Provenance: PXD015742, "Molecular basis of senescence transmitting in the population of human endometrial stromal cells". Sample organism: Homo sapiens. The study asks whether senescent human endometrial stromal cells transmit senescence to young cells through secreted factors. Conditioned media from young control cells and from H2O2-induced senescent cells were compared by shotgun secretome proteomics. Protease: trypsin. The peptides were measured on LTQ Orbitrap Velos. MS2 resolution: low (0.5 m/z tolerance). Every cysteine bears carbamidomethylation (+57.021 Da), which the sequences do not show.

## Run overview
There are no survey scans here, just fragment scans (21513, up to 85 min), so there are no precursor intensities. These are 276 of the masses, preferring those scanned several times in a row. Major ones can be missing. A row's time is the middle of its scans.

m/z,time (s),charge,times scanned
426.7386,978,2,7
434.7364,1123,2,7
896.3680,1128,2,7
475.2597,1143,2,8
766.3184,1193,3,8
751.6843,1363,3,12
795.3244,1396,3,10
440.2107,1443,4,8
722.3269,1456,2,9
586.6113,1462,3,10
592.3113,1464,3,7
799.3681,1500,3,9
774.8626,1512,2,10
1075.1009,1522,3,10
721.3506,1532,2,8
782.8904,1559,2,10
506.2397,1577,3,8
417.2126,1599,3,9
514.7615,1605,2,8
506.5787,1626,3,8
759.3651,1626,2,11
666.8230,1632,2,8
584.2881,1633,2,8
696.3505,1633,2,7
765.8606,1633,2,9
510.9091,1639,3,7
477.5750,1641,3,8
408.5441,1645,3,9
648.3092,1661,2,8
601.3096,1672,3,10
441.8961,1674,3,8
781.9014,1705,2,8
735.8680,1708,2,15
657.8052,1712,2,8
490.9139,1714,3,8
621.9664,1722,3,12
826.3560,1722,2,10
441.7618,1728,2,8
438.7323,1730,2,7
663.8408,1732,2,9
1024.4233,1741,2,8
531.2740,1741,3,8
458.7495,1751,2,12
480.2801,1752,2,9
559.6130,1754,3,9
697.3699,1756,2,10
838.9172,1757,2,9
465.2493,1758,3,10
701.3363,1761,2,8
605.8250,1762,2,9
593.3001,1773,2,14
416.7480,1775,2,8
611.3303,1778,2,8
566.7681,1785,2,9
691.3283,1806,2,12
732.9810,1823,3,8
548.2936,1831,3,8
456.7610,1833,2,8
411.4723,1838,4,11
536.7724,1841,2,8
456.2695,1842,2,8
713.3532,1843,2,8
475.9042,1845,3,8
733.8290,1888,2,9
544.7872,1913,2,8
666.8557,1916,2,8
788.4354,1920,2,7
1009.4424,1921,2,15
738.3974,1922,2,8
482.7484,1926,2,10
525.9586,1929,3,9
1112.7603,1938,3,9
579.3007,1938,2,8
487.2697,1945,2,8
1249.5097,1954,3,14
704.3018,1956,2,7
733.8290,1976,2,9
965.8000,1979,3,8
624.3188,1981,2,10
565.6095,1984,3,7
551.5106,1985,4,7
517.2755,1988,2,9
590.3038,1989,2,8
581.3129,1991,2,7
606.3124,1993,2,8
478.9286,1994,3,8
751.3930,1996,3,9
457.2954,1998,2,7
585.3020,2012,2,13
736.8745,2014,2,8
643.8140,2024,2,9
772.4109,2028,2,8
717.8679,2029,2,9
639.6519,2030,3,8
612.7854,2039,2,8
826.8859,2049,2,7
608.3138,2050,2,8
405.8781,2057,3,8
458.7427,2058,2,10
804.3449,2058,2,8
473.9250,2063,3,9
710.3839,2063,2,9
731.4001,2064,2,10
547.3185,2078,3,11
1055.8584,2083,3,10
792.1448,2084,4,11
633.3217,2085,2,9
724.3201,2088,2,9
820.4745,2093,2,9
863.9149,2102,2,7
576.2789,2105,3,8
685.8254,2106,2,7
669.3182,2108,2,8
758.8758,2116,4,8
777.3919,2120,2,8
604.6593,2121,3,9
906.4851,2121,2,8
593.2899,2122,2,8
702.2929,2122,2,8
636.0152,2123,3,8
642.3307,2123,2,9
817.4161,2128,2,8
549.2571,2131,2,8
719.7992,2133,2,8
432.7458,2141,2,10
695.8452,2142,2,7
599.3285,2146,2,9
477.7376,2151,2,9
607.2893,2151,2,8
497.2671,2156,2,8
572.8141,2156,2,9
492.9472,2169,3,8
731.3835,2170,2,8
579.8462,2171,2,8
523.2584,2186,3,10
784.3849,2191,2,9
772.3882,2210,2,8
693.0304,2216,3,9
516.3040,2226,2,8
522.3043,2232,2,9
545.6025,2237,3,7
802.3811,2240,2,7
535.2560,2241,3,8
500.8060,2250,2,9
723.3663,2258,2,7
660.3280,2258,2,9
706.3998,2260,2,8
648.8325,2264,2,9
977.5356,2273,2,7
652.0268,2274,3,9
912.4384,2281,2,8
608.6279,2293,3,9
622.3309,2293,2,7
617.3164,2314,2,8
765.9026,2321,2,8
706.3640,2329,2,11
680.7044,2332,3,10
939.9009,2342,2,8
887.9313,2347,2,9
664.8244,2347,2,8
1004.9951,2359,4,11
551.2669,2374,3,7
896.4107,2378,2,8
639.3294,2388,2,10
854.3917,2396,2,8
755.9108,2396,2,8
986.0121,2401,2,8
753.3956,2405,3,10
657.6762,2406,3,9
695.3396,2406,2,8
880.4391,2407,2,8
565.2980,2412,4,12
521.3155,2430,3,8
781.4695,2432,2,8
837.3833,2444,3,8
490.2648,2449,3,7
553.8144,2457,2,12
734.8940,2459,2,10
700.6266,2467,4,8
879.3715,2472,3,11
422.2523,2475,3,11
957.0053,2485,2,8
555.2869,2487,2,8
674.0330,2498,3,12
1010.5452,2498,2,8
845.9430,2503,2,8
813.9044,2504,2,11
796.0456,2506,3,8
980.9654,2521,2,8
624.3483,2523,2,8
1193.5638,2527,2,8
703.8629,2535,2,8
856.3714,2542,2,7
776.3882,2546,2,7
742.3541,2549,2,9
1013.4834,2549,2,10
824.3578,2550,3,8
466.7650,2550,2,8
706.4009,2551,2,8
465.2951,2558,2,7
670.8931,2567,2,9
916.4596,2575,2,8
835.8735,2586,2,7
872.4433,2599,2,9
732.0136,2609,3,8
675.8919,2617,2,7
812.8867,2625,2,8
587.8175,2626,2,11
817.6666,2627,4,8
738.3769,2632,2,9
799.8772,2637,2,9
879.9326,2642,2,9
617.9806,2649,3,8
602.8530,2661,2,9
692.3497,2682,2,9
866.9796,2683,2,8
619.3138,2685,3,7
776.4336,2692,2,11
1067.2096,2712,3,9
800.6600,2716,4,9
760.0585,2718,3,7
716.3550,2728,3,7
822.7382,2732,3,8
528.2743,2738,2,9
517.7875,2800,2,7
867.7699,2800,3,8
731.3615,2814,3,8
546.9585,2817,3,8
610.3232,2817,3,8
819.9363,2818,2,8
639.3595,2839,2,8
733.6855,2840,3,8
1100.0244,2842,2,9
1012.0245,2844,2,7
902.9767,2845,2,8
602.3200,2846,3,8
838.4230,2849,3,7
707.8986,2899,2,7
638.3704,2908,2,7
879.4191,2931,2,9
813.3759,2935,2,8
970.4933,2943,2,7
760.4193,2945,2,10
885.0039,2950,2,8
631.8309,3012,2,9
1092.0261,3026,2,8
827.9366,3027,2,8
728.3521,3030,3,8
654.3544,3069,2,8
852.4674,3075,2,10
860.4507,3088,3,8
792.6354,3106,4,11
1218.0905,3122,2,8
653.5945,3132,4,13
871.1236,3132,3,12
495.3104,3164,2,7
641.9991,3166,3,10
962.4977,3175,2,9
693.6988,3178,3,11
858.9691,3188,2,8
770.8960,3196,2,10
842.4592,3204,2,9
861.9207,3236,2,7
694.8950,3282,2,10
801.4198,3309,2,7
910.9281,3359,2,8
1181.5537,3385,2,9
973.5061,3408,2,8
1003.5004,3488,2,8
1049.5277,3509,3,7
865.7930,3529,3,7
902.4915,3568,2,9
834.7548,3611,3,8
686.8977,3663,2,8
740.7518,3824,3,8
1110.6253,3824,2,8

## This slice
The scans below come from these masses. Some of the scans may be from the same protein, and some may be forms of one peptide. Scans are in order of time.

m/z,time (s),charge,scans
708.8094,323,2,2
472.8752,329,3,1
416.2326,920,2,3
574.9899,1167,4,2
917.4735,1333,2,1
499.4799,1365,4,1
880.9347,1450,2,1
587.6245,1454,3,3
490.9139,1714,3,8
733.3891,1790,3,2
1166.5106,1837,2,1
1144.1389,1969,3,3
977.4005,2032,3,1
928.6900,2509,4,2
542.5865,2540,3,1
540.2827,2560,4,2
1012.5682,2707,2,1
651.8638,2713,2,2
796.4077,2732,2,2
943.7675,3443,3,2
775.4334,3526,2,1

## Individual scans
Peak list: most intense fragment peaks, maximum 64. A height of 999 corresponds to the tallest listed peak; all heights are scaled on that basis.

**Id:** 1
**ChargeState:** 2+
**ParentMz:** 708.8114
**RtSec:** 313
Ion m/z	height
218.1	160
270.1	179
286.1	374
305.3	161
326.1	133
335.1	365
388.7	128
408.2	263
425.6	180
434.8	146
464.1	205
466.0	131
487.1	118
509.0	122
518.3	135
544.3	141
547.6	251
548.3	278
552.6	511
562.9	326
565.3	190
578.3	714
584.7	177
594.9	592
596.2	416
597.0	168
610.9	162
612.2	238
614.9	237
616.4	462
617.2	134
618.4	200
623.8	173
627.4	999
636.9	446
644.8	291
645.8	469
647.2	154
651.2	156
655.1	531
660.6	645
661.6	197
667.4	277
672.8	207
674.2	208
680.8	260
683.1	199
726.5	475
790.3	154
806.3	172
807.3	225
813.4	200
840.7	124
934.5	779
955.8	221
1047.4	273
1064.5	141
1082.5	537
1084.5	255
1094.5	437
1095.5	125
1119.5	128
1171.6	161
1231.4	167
Peak labels:
305.3	b3-H2O
335.1	y2
464.1	y3
578.3	y4
616.4	y9(2+)
644.8	y10(2+)
806.3	y6
934.5	y7
1064.5	b9-H2O
1082.5	b9
1094.5	y8
1095.5	y8 M+1
Best match: KGHCQDINECR
Est. probability: 99%

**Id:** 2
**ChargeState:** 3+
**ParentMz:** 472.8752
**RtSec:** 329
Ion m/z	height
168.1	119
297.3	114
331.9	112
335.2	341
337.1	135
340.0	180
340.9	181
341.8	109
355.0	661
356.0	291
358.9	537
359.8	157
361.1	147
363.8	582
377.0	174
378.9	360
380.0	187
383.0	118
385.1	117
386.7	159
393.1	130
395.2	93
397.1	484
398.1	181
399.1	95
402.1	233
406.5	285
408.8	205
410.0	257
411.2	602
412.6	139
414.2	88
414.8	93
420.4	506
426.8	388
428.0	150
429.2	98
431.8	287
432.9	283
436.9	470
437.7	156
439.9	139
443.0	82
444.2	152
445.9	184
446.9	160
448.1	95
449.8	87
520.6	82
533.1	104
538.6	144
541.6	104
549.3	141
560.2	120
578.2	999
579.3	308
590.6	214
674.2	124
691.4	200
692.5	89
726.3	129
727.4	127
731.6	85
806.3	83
Same neutral mass as scan 1, at another charge and at about the same time. The peaks in common include scan 1's y2, y4 and y6.
Peak labels:
168.1	b2-H2O or y2(2+)
335.2	y2
363.8	b6(2+)
411.2	y9(3+) or b7-H2O(2+)
420.4	b7(2+)
578.2	y4
579.3	y4 M+1
691.4	y5
692.5	y5 M+1
726.3	b6
806.3	y6
Best match: KGHCQDINECR
Est. probability: 90%

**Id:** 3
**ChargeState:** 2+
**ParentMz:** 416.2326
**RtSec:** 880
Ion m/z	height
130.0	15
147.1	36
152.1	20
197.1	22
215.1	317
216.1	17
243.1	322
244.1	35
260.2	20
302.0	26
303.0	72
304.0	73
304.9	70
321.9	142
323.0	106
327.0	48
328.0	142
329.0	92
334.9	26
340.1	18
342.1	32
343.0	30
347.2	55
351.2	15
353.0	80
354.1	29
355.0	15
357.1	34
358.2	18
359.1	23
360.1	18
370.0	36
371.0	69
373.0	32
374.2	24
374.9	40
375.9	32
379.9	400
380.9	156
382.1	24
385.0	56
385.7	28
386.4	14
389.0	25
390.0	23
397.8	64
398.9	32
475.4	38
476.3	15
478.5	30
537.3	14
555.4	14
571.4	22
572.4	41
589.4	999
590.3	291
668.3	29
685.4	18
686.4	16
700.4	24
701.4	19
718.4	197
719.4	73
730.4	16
Peak labels:
147.1	y1
215.1	a2
243.1	b2
260.2	y2
347.2	y3
357.1	b3
475.4	y4
476.3	y4 M+1
571.4	y5-H2O
589.4	y5
590.3	y5 M+1
668.3	b6-NH3
685.4	b6
700.4	y6-H2O
718.4	y6
719.4	y6 M+1
Best match: LENQSLK
Est. probability: 85%

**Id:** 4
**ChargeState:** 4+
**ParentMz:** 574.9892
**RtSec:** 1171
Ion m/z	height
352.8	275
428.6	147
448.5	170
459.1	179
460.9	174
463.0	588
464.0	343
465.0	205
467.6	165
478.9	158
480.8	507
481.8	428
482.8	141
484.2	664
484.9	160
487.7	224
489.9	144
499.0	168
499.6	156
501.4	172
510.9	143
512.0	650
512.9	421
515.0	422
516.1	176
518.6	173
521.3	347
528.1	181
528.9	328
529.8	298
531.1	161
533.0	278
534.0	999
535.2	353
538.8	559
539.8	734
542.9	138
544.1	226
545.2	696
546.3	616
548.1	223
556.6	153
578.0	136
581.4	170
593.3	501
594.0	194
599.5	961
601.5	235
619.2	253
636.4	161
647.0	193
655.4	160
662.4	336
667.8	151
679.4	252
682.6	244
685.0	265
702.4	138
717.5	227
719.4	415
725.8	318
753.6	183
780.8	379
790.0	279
Peak labels:
463.0	y5
534.0	y6
535.2	y6 M+1
599.5	y17(3+)
662.4	y7
719.4	y8
725.8	b13(2+)
790.0	b14(2+)
Best match: EDAGEYECHASNSQGQASASAK
Est. probability: 99%

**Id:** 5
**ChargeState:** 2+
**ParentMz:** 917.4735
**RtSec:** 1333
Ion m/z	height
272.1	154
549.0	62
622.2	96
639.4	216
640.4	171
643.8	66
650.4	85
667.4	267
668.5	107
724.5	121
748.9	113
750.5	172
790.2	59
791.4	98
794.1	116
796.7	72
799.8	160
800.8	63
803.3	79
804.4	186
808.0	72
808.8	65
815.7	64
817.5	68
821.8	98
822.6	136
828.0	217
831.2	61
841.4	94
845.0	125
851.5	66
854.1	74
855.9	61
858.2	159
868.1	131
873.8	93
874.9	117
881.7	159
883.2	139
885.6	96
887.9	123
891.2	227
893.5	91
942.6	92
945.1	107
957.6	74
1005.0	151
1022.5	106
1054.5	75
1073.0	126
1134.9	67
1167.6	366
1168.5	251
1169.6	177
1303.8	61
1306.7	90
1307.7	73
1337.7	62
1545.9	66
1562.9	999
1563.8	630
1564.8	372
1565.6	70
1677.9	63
Peak labels:
272.1	b2 or y2
639.4	a7
650.4	b7-NH3
667.4	b7
668.5	b7 M+1
724.5	y16-H2O(2+)
803.3	b9-H2O
804.4	b9-NH3
942.6	y9
1167.6	y12
1168.5	y12 M+1
1306.7	b15
1307.7	b15 M+1
1337.7	y14
1562.9	y17
1563.8	y17 M+1
1677.9	y18
Best match: RDPGAAVPGAANASAQQPR
Est. probability: 90%

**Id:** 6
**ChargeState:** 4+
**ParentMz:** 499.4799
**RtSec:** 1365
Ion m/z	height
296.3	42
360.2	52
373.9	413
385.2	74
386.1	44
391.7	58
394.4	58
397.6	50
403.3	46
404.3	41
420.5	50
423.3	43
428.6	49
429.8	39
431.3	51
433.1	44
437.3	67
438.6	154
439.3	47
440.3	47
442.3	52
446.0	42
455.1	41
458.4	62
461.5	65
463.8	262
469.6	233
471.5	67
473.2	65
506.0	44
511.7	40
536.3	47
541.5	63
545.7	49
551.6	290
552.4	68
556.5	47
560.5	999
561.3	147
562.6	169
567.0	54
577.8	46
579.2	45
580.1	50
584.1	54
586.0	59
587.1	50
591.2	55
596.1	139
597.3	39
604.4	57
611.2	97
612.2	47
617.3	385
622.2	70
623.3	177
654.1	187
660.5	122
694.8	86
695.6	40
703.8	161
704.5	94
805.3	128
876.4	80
Peak labels:
373.9	y11(3+)
438.6	b10(2+)
469.6	y14(3+)
560.5	y11(2+)
596.1	y12(2+)
623.3	y19(3+)
660.5	y13(2+)
694.8	y14-H2O(2+)
703.8	y14(2+)
805.3	b9
876.4	b10
Best match: GAGGQSMSEAPTGDHAPAPTR
Est. probability: 99%

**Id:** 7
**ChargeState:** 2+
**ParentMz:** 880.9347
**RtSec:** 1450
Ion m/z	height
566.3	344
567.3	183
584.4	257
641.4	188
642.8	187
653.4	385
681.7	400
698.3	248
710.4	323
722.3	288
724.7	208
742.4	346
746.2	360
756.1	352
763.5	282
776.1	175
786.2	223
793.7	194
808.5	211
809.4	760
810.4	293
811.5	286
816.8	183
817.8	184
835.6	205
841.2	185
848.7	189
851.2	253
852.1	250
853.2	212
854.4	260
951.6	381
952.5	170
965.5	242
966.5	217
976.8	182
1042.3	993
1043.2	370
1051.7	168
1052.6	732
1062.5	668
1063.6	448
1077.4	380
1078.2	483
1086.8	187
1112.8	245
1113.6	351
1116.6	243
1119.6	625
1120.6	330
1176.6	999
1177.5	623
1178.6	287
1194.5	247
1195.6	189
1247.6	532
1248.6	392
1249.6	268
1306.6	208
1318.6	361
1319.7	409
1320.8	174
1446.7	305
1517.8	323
Peak labels:
653.4	y12(2+)
681.7	y13(2+)
710.4	y14(2+)
746.2	y15(2+)
809.4	y6
810.4	y6 M+1
816.8	y17(2+)
965.5	y8
1052.6	y9
Best match: AGAAAGGPGVSGVCVCKSR
Est. probability: 99%

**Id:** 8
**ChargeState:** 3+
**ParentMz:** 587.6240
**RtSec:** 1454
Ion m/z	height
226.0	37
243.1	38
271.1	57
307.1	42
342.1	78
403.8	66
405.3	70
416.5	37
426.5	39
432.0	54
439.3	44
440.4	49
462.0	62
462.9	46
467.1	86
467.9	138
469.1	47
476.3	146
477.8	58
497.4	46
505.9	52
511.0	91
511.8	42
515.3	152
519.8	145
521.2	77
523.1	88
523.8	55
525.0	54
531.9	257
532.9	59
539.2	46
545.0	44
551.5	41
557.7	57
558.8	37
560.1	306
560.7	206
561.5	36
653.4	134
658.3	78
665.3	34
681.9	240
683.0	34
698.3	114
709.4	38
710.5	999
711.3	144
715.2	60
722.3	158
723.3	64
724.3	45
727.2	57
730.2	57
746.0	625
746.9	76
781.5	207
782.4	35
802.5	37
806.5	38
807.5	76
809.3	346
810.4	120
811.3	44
Same neutral mass as scan 7, at another charge and at about the same time. Shared peaks include that scan's y6, y12(2+), y13(2+), y14(2+) and y15(2+).
Peak labels:
271.1	b4
342.1	b5
653.4	y12(2+)
681.9	y13(2+)
709.4	b10
710.5	y14(2+)
746.0	y15(2+)
781.5	y16(2+)
809.3	y6
810.4	y6 M+1
Best match: AGAAAGGPGVSGVCVCKSR
Est. probability: 90%

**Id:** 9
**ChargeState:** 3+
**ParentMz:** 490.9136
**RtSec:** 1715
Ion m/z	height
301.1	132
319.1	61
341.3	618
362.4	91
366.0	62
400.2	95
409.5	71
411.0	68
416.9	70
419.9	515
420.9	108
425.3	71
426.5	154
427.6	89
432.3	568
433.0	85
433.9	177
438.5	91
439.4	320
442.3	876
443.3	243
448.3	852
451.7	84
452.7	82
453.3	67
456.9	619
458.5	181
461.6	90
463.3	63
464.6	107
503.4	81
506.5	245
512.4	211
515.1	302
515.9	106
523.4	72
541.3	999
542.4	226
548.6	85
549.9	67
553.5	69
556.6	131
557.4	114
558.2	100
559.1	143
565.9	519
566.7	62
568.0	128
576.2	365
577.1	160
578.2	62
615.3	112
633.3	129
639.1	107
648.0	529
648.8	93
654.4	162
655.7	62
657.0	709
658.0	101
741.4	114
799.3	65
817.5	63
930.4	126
Peak labels:
301.1	b3-H2O
319.1	b3
341.3	y3
400.2	b8-H2O(2+)
419.9	y8(2+)
425.3	y4-NH3
442.3	y4
443.3	y4 M+1
448.3	y9(2+)
456.9	b9-H2O(2+)
506.5	b10-H2O(2+)
512.4	y10(2+)
515.1	b10(2+)
523.4	y5-H2O
541.3	y5
542.4	y5 M+1
565.9	b11(2+)
576.2	b5
615.3	b6-H2O
633.3	b6
654.4	y6
657.0	y12(2+)
741.4	y7
799.3	b8-H2O
930.4	b9
Best match: GTCEQGPSIVTPPK
Est. probability: 99%

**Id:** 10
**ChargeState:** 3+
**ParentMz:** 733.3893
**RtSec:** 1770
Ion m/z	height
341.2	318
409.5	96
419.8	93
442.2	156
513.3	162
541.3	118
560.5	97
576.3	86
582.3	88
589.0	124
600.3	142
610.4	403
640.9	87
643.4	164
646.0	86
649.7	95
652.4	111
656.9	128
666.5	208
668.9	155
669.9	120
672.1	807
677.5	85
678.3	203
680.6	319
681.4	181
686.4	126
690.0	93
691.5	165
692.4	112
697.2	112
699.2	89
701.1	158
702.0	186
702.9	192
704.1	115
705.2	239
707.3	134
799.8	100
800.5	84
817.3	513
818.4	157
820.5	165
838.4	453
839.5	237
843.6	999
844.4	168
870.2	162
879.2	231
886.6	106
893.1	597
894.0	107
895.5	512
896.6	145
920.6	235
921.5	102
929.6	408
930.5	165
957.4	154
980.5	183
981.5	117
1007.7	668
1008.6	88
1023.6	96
Compared with scan 9, this peptide measures about 727.43 Da heavier. Recurring here: scan 9's y3, y4, y5 and y12(2+). Moved by the same mass, divided by the ion's charge: that scan's b10(2+) to 879.2 (b17(2+) here), b11(2+) to 929.6 (b18(2+) here).
Peak labels:
341.2	y3
442.2	y4
513.3	b5
541.3	y5
582.3	b6-H2O
600.3	b6
652.4	b12(2+)
656.9	y12(2+)
672.1	y19(3+) or b13-H2O(2+)
680.6	b13(2+)
707.3	y13(2+)
799.8	y15(2+)
820.5	y8-H2O or b16-H2O(2+)
838.4	y8
839.5	y8 M+1
843.6	y16(2+)
879.2	b17(2+)
886.6	b9
893.1	y17(2+)
895.5	y9
896.6	y9 M+1
929.6	b18(2+)
1007.7	y19(2+)
1023.6	y10
Best match: AITQVSKGTCEQGPSIVTPPK
Est. probability: 99%

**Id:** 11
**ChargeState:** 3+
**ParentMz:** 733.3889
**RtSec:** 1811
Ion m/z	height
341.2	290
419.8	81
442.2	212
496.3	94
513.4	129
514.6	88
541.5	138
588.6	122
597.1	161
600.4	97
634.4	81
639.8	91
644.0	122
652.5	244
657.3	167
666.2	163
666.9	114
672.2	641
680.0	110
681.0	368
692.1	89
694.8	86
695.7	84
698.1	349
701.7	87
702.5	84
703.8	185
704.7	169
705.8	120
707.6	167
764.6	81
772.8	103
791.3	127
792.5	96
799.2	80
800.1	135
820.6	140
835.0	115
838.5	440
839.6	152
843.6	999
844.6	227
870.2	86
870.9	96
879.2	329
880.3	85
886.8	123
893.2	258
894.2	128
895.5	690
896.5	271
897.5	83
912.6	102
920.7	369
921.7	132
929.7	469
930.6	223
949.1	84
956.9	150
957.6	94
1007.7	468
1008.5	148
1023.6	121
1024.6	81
The same precursor as scan 10. Recurring here: scan 10's y8, y9, y10, y13(2+), y15(2+), y16(2+), y17(2+) and y19(2+).
Peak labels:
341.2	y3
442.2	y4
496.3	b5-NH3
513.4	b5
541.5	y5
588.6	b11(2+)
600.4	b6
652.5	b12(2+)
681.0	b13(2+)
707.6	y13(2+)
772.8	b15(2+)
800.1	y15(2+)
820.6	b16-H2O(2+) or y8-H2O
838.5	y8
839.6	y8 M+1
843.6	y16(2+)
879.2	b17(2+)
893.2	y17(2+)
895.5	y9
896.5	y9 M+1
920.7	b18-H2O(2+)
929.7	b18(2+)
956.9	y18(2+)
1007.7	y19(2+)
1023.6	y10
1024.6	y10 M+1
Best match: AITQVSKGTCEQGPSIVTPPK
Est. probability: 99%

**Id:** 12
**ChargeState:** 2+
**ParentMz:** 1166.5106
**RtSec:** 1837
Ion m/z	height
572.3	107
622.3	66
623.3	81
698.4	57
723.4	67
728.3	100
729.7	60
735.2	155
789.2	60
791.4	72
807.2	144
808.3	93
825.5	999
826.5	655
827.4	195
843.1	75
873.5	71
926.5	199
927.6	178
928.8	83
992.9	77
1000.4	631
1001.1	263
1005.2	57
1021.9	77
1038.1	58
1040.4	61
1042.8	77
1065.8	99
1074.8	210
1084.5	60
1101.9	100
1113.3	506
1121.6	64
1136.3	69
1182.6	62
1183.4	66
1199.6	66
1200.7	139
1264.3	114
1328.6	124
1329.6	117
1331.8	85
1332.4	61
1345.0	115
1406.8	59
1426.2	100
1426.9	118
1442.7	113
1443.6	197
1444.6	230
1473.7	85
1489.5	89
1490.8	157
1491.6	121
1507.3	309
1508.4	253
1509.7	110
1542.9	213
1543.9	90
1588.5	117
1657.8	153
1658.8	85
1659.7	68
Peak labels:
572.3	y5
728.3	y7
791.4	b8
807.2	y8-H2O
808.3	y8-H2O M+1
825.5	y8
826.5	y8 M+1
873.5	b9-NH3
926.5	y9
1182.6	y11-NH3
1199.6	y11
1328.6	y12
1329.6	y12 M+1
1442.7	y13
1489.5	b14-H2O
1507.3	b14
1508.4	b14 M+1
Best match: GQSGSCVDVNECLTPGVCAHGK
Est. probability: 90%

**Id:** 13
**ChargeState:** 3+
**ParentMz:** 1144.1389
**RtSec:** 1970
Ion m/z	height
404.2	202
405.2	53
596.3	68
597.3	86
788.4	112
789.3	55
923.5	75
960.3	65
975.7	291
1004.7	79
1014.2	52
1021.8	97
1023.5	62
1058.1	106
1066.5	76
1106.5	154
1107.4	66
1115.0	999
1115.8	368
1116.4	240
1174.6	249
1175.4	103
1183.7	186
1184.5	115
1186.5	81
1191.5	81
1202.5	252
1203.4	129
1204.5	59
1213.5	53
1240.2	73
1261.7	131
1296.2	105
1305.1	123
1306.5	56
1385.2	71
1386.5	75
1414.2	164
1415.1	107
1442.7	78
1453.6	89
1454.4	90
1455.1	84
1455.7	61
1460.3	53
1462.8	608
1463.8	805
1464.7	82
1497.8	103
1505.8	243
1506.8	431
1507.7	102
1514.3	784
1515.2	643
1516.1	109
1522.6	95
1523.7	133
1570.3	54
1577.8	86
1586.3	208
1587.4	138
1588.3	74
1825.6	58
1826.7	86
Peak labels:
404.2	y3
405.2	y3 M+1
596.3	y9(2+)
788.4	y6
789.3	y6 M+1
923.5	y14(2+)
975.7	y24(3+)
1066.5	y17(2+)
1115.0	y18(2+)
1183.7	y19(2+)
1191.5	y9
1202.5	b10
1203.4	b10 M+1
1240.2	y20(2+)
1306.5	y10
1386.5	b12
1414.2	y23(2+)
1453.6	y24-H2O(2+)
1462.8	y24(2+)
1514.3	b25(2+)
1522.6	y12
1586.3	y26(2+)
Best match: CVCSPGYQLHPSQAYCTDDNECLRDPCK
Est. probability: 99%

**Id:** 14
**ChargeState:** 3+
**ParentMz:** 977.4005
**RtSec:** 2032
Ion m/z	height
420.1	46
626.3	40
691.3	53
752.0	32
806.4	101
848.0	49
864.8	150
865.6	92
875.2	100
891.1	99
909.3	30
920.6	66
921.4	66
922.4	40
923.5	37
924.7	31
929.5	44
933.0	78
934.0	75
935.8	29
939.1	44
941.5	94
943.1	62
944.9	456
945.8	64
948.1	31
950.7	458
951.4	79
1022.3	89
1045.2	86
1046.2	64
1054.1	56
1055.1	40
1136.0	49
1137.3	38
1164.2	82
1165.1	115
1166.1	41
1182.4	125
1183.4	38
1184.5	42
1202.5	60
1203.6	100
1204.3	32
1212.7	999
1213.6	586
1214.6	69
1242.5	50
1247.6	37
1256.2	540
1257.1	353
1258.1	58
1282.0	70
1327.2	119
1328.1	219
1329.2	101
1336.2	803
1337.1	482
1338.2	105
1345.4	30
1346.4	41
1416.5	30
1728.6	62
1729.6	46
Against scan 13, this peptide measures about 500.22 Da lighter. The peaks in common include scan 13's b10. Moved by the same mass, divided by the ion's charge: that scan's y9 to 691.3 (y5 here), y10 to 806.4 (y6 here), y12 to 1022.3 (y8 here), y18(2+) to 864.8 (y14(2+) here), y23(2+) to 1164.2 (y19(2+) here).
Peak labels:
420.1	b3
691.3	y5
806.4	y6
864.8	y14(2+)
875.2	b15(2+)
891.1	y22(3+)
921.4	y7
922.4	y7 M+1
1022.3	y8
1045.2	y17-H2O(2+)
1164.2	y19(2+)
1182.4	y9
1183.4	y9 M+1
1184.5	b10-H2O
1202.5	b10
1203.6	y20-H2O(2+)
1212.7	y20(2+)
1256.2	y21(2+)
1327.2	y22-H2O(2+)
1336.2	y22(2+)
1345.4	y10
1416.5	y11
1728.6	y14
1729.6	y14 M+1
Best match: CVCSPGYQLHPSQAYCTDDNECLR
Est. probability: 99%

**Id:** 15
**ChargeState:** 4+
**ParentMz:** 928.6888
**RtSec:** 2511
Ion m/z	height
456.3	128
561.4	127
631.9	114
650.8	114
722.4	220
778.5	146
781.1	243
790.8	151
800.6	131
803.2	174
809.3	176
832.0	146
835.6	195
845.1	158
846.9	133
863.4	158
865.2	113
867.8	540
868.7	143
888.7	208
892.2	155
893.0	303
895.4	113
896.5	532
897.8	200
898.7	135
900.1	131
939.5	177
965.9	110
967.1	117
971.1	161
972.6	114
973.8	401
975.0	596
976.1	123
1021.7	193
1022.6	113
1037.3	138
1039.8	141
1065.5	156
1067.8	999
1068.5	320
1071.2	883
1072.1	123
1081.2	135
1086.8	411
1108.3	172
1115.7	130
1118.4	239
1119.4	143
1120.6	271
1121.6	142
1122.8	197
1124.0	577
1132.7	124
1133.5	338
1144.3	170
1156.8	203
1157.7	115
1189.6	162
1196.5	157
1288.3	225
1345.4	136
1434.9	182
Peak labels:
456.3	y4
722.4	y6
832.0	b24(3+)
835.6	y7
939.5	y18(2+)
973.8	y28(3+)
975.0	y19(2+)
1021.7	y9
1022.6	y9 M+1
1067.8	y21(2+)
1071.2	y30(3+)
1120.6	y10
1121.6	y10 M+1
1124.0	b32(3+)
1196.5	b23(2+)
1345.4	b12-H2O
Best match: EDAGEYECHASNSQGQASASAKITVVDALHEIPVK
Est. probability: 90%

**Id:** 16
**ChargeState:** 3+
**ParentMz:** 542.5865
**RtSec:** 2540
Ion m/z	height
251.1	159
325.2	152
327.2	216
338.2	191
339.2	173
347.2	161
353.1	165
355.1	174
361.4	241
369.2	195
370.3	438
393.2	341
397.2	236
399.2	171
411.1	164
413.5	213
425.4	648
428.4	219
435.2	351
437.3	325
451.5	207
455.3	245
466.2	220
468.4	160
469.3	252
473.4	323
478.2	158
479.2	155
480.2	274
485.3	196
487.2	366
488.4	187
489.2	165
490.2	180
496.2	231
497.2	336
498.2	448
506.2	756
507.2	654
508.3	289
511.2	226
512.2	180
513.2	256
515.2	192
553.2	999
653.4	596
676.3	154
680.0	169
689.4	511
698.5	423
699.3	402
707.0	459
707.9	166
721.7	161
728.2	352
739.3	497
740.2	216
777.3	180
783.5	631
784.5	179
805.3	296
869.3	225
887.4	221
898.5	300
Peak labels:
338.2	y2
355.1	b3-H2O
370.3	y5(2+)
435.2	b7-H2O(2+)
466.2	y3
553.2	y4
739.3	y5
740.2	y5 M+1
887.4	b7
Best match: LVCYYTSWSQYR
Est. probability: 99%

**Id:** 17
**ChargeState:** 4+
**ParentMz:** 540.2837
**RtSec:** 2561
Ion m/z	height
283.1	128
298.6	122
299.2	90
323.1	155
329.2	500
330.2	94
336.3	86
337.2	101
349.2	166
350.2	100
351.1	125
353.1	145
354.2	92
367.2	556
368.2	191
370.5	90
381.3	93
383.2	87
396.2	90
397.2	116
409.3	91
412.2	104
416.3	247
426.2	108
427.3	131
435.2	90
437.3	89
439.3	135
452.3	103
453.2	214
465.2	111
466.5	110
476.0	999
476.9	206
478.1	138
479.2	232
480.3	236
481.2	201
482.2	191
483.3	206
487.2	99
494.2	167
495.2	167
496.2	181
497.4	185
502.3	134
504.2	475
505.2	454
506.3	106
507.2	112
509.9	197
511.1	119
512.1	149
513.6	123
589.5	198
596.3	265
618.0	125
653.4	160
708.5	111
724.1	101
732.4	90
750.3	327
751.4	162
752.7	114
Peak labels:
329.2	y3
336.3	b3
476.0	y10(2+)
589.5	y13(2+)
596.3	y6
618.0	y14(2+)
653.4	y7
Best match: SFTLASSETGVGAPISGPGIPGR
Est. probability: 90%

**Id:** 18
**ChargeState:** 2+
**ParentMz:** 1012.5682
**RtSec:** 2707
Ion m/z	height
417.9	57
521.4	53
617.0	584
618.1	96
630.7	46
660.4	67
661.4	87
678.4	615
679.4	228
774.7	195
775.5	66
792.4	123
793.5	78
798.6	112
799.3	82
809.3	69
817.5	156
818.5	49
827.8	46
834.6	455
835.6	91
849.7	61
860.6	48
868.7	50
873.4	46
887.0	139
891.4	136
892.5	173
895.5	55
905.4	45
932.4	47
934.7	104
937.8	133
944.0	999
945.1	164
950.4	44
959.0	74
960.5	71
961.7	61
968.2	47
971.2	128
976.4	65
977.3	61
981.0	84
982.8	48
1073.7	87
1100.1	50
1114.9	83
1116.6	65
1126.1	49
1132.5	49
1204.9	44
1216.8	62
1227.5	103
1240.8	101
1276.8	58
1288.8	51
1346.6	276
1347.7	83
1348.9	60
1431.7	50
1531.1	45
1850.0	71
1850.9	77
Peak labels:
617.0	y11(2+)
660.4	y6-H2O
661.4	y6-NH3
678.4	y6
679.4	y6 M+1
774.7	y14(2+)
792.4	b7
793.5	b7 M+1
817.5	y7-NH3
818.5	y7-NH3 M+1
834.6	y7
835.6	y7 M+1
873.4	b8-H2O
891.4	b8
895.5	y16(2+)
932.4	y8-NH3
1116.6	y10-NH3
1346.6	b12
1347.7	y12
1431.7	y13-NH3
1850.0	b17
1850.9	b17 M+1
Best match: AYLEVTDVIADRPPPVIR
Est. probability: 99%

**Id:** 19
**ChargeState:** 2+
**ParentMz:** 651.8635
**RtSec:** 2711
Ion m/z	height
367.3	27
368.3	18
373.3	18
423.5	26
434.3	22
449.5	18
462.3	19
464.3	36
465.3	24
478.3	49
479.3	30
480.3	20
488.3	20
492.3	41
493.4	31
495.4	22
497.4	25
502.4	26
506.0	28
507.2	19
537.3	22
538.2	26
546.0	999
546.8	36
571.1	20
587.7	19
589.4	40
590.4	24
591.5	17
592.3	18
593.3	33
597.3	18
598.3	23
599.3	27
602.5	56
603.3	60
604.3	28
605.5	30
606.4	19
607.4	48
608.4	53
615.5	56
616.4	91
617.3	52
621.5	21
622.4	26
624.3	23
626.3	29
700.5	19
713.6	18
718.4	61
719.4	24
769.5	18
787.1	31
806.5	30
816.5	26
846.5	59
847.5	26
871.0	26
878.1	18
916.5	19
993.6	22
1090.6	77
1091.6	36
Peak labels:
546.0	y8(2+)
603.3	y4
604.3	y4 M+1
718.4	y5
719.4	y5 M+1
846.5	y6
847.5	y6 M+1
993.6	y7
1090.6	y8
1091.6	y8 M+1
Best match: VLPFKDWIER
Est. probability: 99%

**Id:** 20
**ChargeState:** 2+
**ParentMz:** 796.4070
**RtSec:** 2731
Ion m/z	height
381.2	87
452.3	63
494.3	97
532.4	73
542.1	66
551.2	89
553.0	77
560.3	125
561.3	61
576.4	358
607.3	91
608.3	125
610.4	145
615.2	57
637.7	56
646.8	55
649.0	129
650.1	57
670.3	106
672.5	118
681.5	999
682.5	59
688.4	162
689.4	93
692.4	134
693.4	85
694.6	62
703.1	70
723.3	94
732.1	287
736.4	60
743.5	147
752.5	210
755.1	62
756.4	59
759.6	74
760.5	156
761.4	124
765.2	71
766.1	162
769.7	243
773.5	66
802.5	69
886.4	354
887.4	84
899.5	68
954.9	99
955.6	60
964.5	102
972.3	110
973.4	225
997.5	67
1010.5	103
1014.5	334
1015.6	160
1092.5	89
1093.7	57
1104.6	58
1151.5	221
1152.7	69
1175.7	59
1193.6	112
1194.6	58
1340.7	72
Peak labels:
381.2	y3
452.3	y4
560.3	b5-H2O
561.3	b5-H2O M+1
576.4	y10(2+)
610.4	y6
672.5	y12-H2O(2+)
681.5	y12(2+)
688.4	b6-H2O
732.1	y13(2+)
756.4	y7-NH3
773.5	y7
802.5	b7-NH3
886.4	y8
887.4	y8 M+1
964.5	b8-H2O
997.5	y9-NH3
1014.5	y9
1015.6	y9 M+1
1151.5	y10
1152.7	y10 M+1
1193.6	b11-H2O
1340.7	b12-H2O
Best match: ETPLHQLYSAAFSK
Est. probability: 99%

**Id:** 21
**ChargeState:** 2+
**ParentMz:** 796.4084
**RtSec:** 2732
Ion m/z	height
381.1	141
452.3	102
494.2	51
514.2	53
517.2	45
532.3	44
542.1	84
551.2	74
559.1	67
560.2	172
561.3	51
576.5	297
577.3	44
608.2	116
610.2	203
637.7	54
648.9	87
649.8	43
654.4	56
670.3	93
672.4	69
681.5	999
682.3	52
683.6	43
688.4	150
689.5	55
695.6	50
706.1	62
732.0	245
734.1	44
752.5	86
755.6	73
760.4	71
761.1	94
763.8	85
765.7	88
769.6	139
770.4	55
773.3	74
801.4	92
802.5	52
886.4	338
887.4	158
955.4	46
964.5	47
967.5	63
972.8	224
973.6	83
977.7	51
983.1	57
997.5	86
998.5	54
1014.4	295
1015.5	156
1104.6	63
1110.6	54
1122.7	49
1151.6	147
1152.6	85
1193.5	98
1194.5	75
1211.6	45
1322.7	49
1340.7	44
The same precursor as scan 20 and at about the same time. Shared peaks include that scan's y6, y7, y8, y9, y10, y10(2+), y12(2+) and y13(2+).
Peak labels:
381.1	y3
452.3	y4
560.2	b5-H2O
561.3	b5-H2O M+1
576.5	y10(2+)
610.2	y6
681.5	y12(2+)
688.4	b6-H2O
689.5	b6-H2O M+1
732.0	y13(2+)
773.3	y7
801.4	b7-H2O
886.4	y8
887.4	y8 M+1
964.5	b8-H2O
997.5	y9-NH3
998.5	y9-NH3 M+1
1014.4	y9
1015.5	y9 M+1
1151.6	y10
1152.6	y10 M+1
1193.5	b11-H2O
1211.6	b11
1340.7	b12-H2O
Best match: ETPLHQLYSAAFSK
Est. probability: 99%

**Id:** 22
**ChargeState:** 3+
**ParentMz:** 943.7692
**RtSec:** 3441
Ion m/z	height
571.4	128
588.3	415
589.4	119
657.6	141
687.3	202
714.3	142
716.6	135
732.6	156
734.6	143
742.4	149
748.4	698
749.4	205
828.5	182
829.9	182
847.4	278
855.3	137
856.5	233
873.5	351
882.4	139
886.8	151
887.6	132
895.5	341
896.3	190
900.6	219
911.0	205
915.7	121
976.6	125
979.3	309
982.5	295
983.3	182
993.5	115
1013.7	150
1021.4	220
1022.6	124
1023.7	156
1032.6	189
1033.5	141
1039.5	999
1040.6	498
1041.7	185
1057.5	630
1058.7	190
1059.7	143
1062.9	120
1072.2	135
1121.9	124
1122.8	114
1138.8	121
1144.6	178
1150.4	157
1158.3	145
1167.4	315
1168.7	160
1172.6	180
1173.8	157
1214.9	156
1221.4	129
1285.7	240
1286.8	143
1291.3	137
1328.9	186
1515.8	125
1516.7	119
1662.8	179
Peak labels:
571.4	b6-NH3 or y5-NH3
588.3	y5 or b6
687.3	b7
748.4	y6
749.4	y6 M+1
856.5	b8-NH3
873.5	b8
895.5	y7
896.3	y7 M+1
979.3	y17(2+)
982.5	y8
983.3	y8 M+1
1021.4	y9-H2O
1022.6	y9-H2O M+1
1032.6	b19-H2O(2+)
1039.5	y9
1040.6	y9 M+1
1057.5	b10
1058.7	b10 M+1
1072.2	y18(2+)
1121.9	y19(2+) or b20(2+)
1144.6	a11
1167.4	y10
1172.6	b11
1173.8	b11 M+1
1285.7	b12 or y23-H2O(2+)
1515.8	b14
1516.7	b14 M+1
1662.8	b15
Best match: QLAGAM[+15.9949]VWALDLDDFQGSFCGQDLR
Est. probability: 99%

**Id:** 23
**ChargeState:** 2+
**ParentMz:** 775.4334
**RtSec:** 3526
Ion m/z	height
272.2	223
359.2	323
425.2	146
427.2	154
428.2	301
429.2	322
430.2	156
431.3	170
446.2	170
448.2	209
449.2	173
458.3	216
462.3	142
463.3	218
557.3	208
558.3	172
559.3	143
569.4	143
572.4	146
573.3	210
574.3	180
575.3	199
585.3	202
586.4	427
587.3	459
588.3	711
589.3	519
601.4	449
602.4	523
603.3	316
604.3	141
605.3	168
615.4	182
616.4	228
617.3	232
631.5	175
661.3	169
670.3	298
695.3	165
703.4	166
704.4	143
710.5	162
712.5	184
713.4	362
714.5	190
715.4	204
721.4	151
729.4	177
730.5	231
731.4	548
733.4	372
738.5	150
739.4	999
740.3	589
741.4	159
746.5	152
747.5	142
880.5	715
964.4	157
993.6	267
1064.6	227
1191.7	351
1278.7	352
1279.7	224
Peak labels:
272.2	y2
359.2	y3
458.3	y4
557.3	b6
586.4	y5
670.3	b7
715.4	y6-H2O
733.4	y6
880.5	y7
964.4	b9
993.6	y8
1064.6	y9
1191.7	b11
1278.7	b12
1279.7	b12 M+1
Best match: IIGAMAIFFQVSPR
Est. probability: 99%

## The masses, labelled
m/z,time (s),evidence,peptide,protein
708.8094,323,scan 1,KGHCQDINECR,LTBP2
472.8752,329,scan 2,KGHCQDINECR,LTBP2
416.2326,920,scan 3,LENQSLK,-
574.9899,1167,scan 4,EDAGEYECHASNSQGQASASAK,IGFBP7
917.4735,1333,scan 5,RDPGAAVPGAANASAQQPR,LOX
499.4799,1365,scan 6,GAGGQSMSEAPTGDHAPAPTR,LTBP2
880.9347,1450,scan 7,AGAAAGGPGVSGVCVCKSR,IGFBP7
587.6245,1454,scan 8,AGAAAGGPGVSGVCVCKSR,IGFBP7
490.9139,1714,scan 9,GTCEQGPSIVTPPK,IGFBP7
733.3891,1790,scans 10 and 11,AITQVSKGTCEQGPSIVTPPK,IGFBP7
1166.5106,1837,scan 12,GQSGSCVDVNECLTPGVCAHGK,LTBP2
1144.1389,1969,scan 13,CVCSPGYQLHPSQAYCTDDNECLRDPCK,LTBP2
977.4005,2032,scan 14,CVCSPGYQLHPSQAYCTDDNECLR,LTBP2
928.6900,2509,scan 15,EDAGEYECHASNSQGQASASAKITVVDALHEIPVK,IGFBP7
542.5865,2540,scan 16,LVCYYTSWSQYR,CHI3L1
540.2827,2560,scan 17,SFTLASSETGVGAPISGPGIPGR,CHI3L1
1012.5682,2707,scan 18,AYLEVTDVIADRPPPVIR,ROBO1
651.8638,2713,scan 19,VLPFKDWIER,PAMR1
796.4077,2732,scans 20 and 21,ETPLHQLYSAAFSK,PAMR1
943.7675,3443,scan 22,QLAGAM[+15.9949]VWALDLDDFQGSFCGQDLR,CHI3L1
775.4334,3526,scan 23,IIGAMAIFFQVSPR,PTPRG

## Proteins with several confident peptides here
- Scans 1, 2, 6, 12, 13 and 14: 5 peptides of Latent-transforming growth factor beta-binding protein 2 (LTBP2, Q14767). These scans cover residues 870-897, 965-975, 1003-1024 and 1390-1410 of its 1821 residues.
- Scans 4, 7, 8, 9, 10, 11 and 15: 5 peptides of Insulin-like growth factor-binding protein 7 (IGFBP7, Q16270). These scans cover residues 98-116, 147-167 and 241-275 of its 282 residues.
- Scans 16, 17 and 22: 3 peptides of Chitinase-3-like protein 1 (CHI3L1, P36222). These scans cover residues 24-35, 264-286 and 345-369 of its 383 residues.
- Scans 19, 20 and 21: 2 peptides of Inactive serine protease PAMR1 (PAMR1, Q6UXH9). These scans cover residues 368-381 and 708-717 of its 720 residues.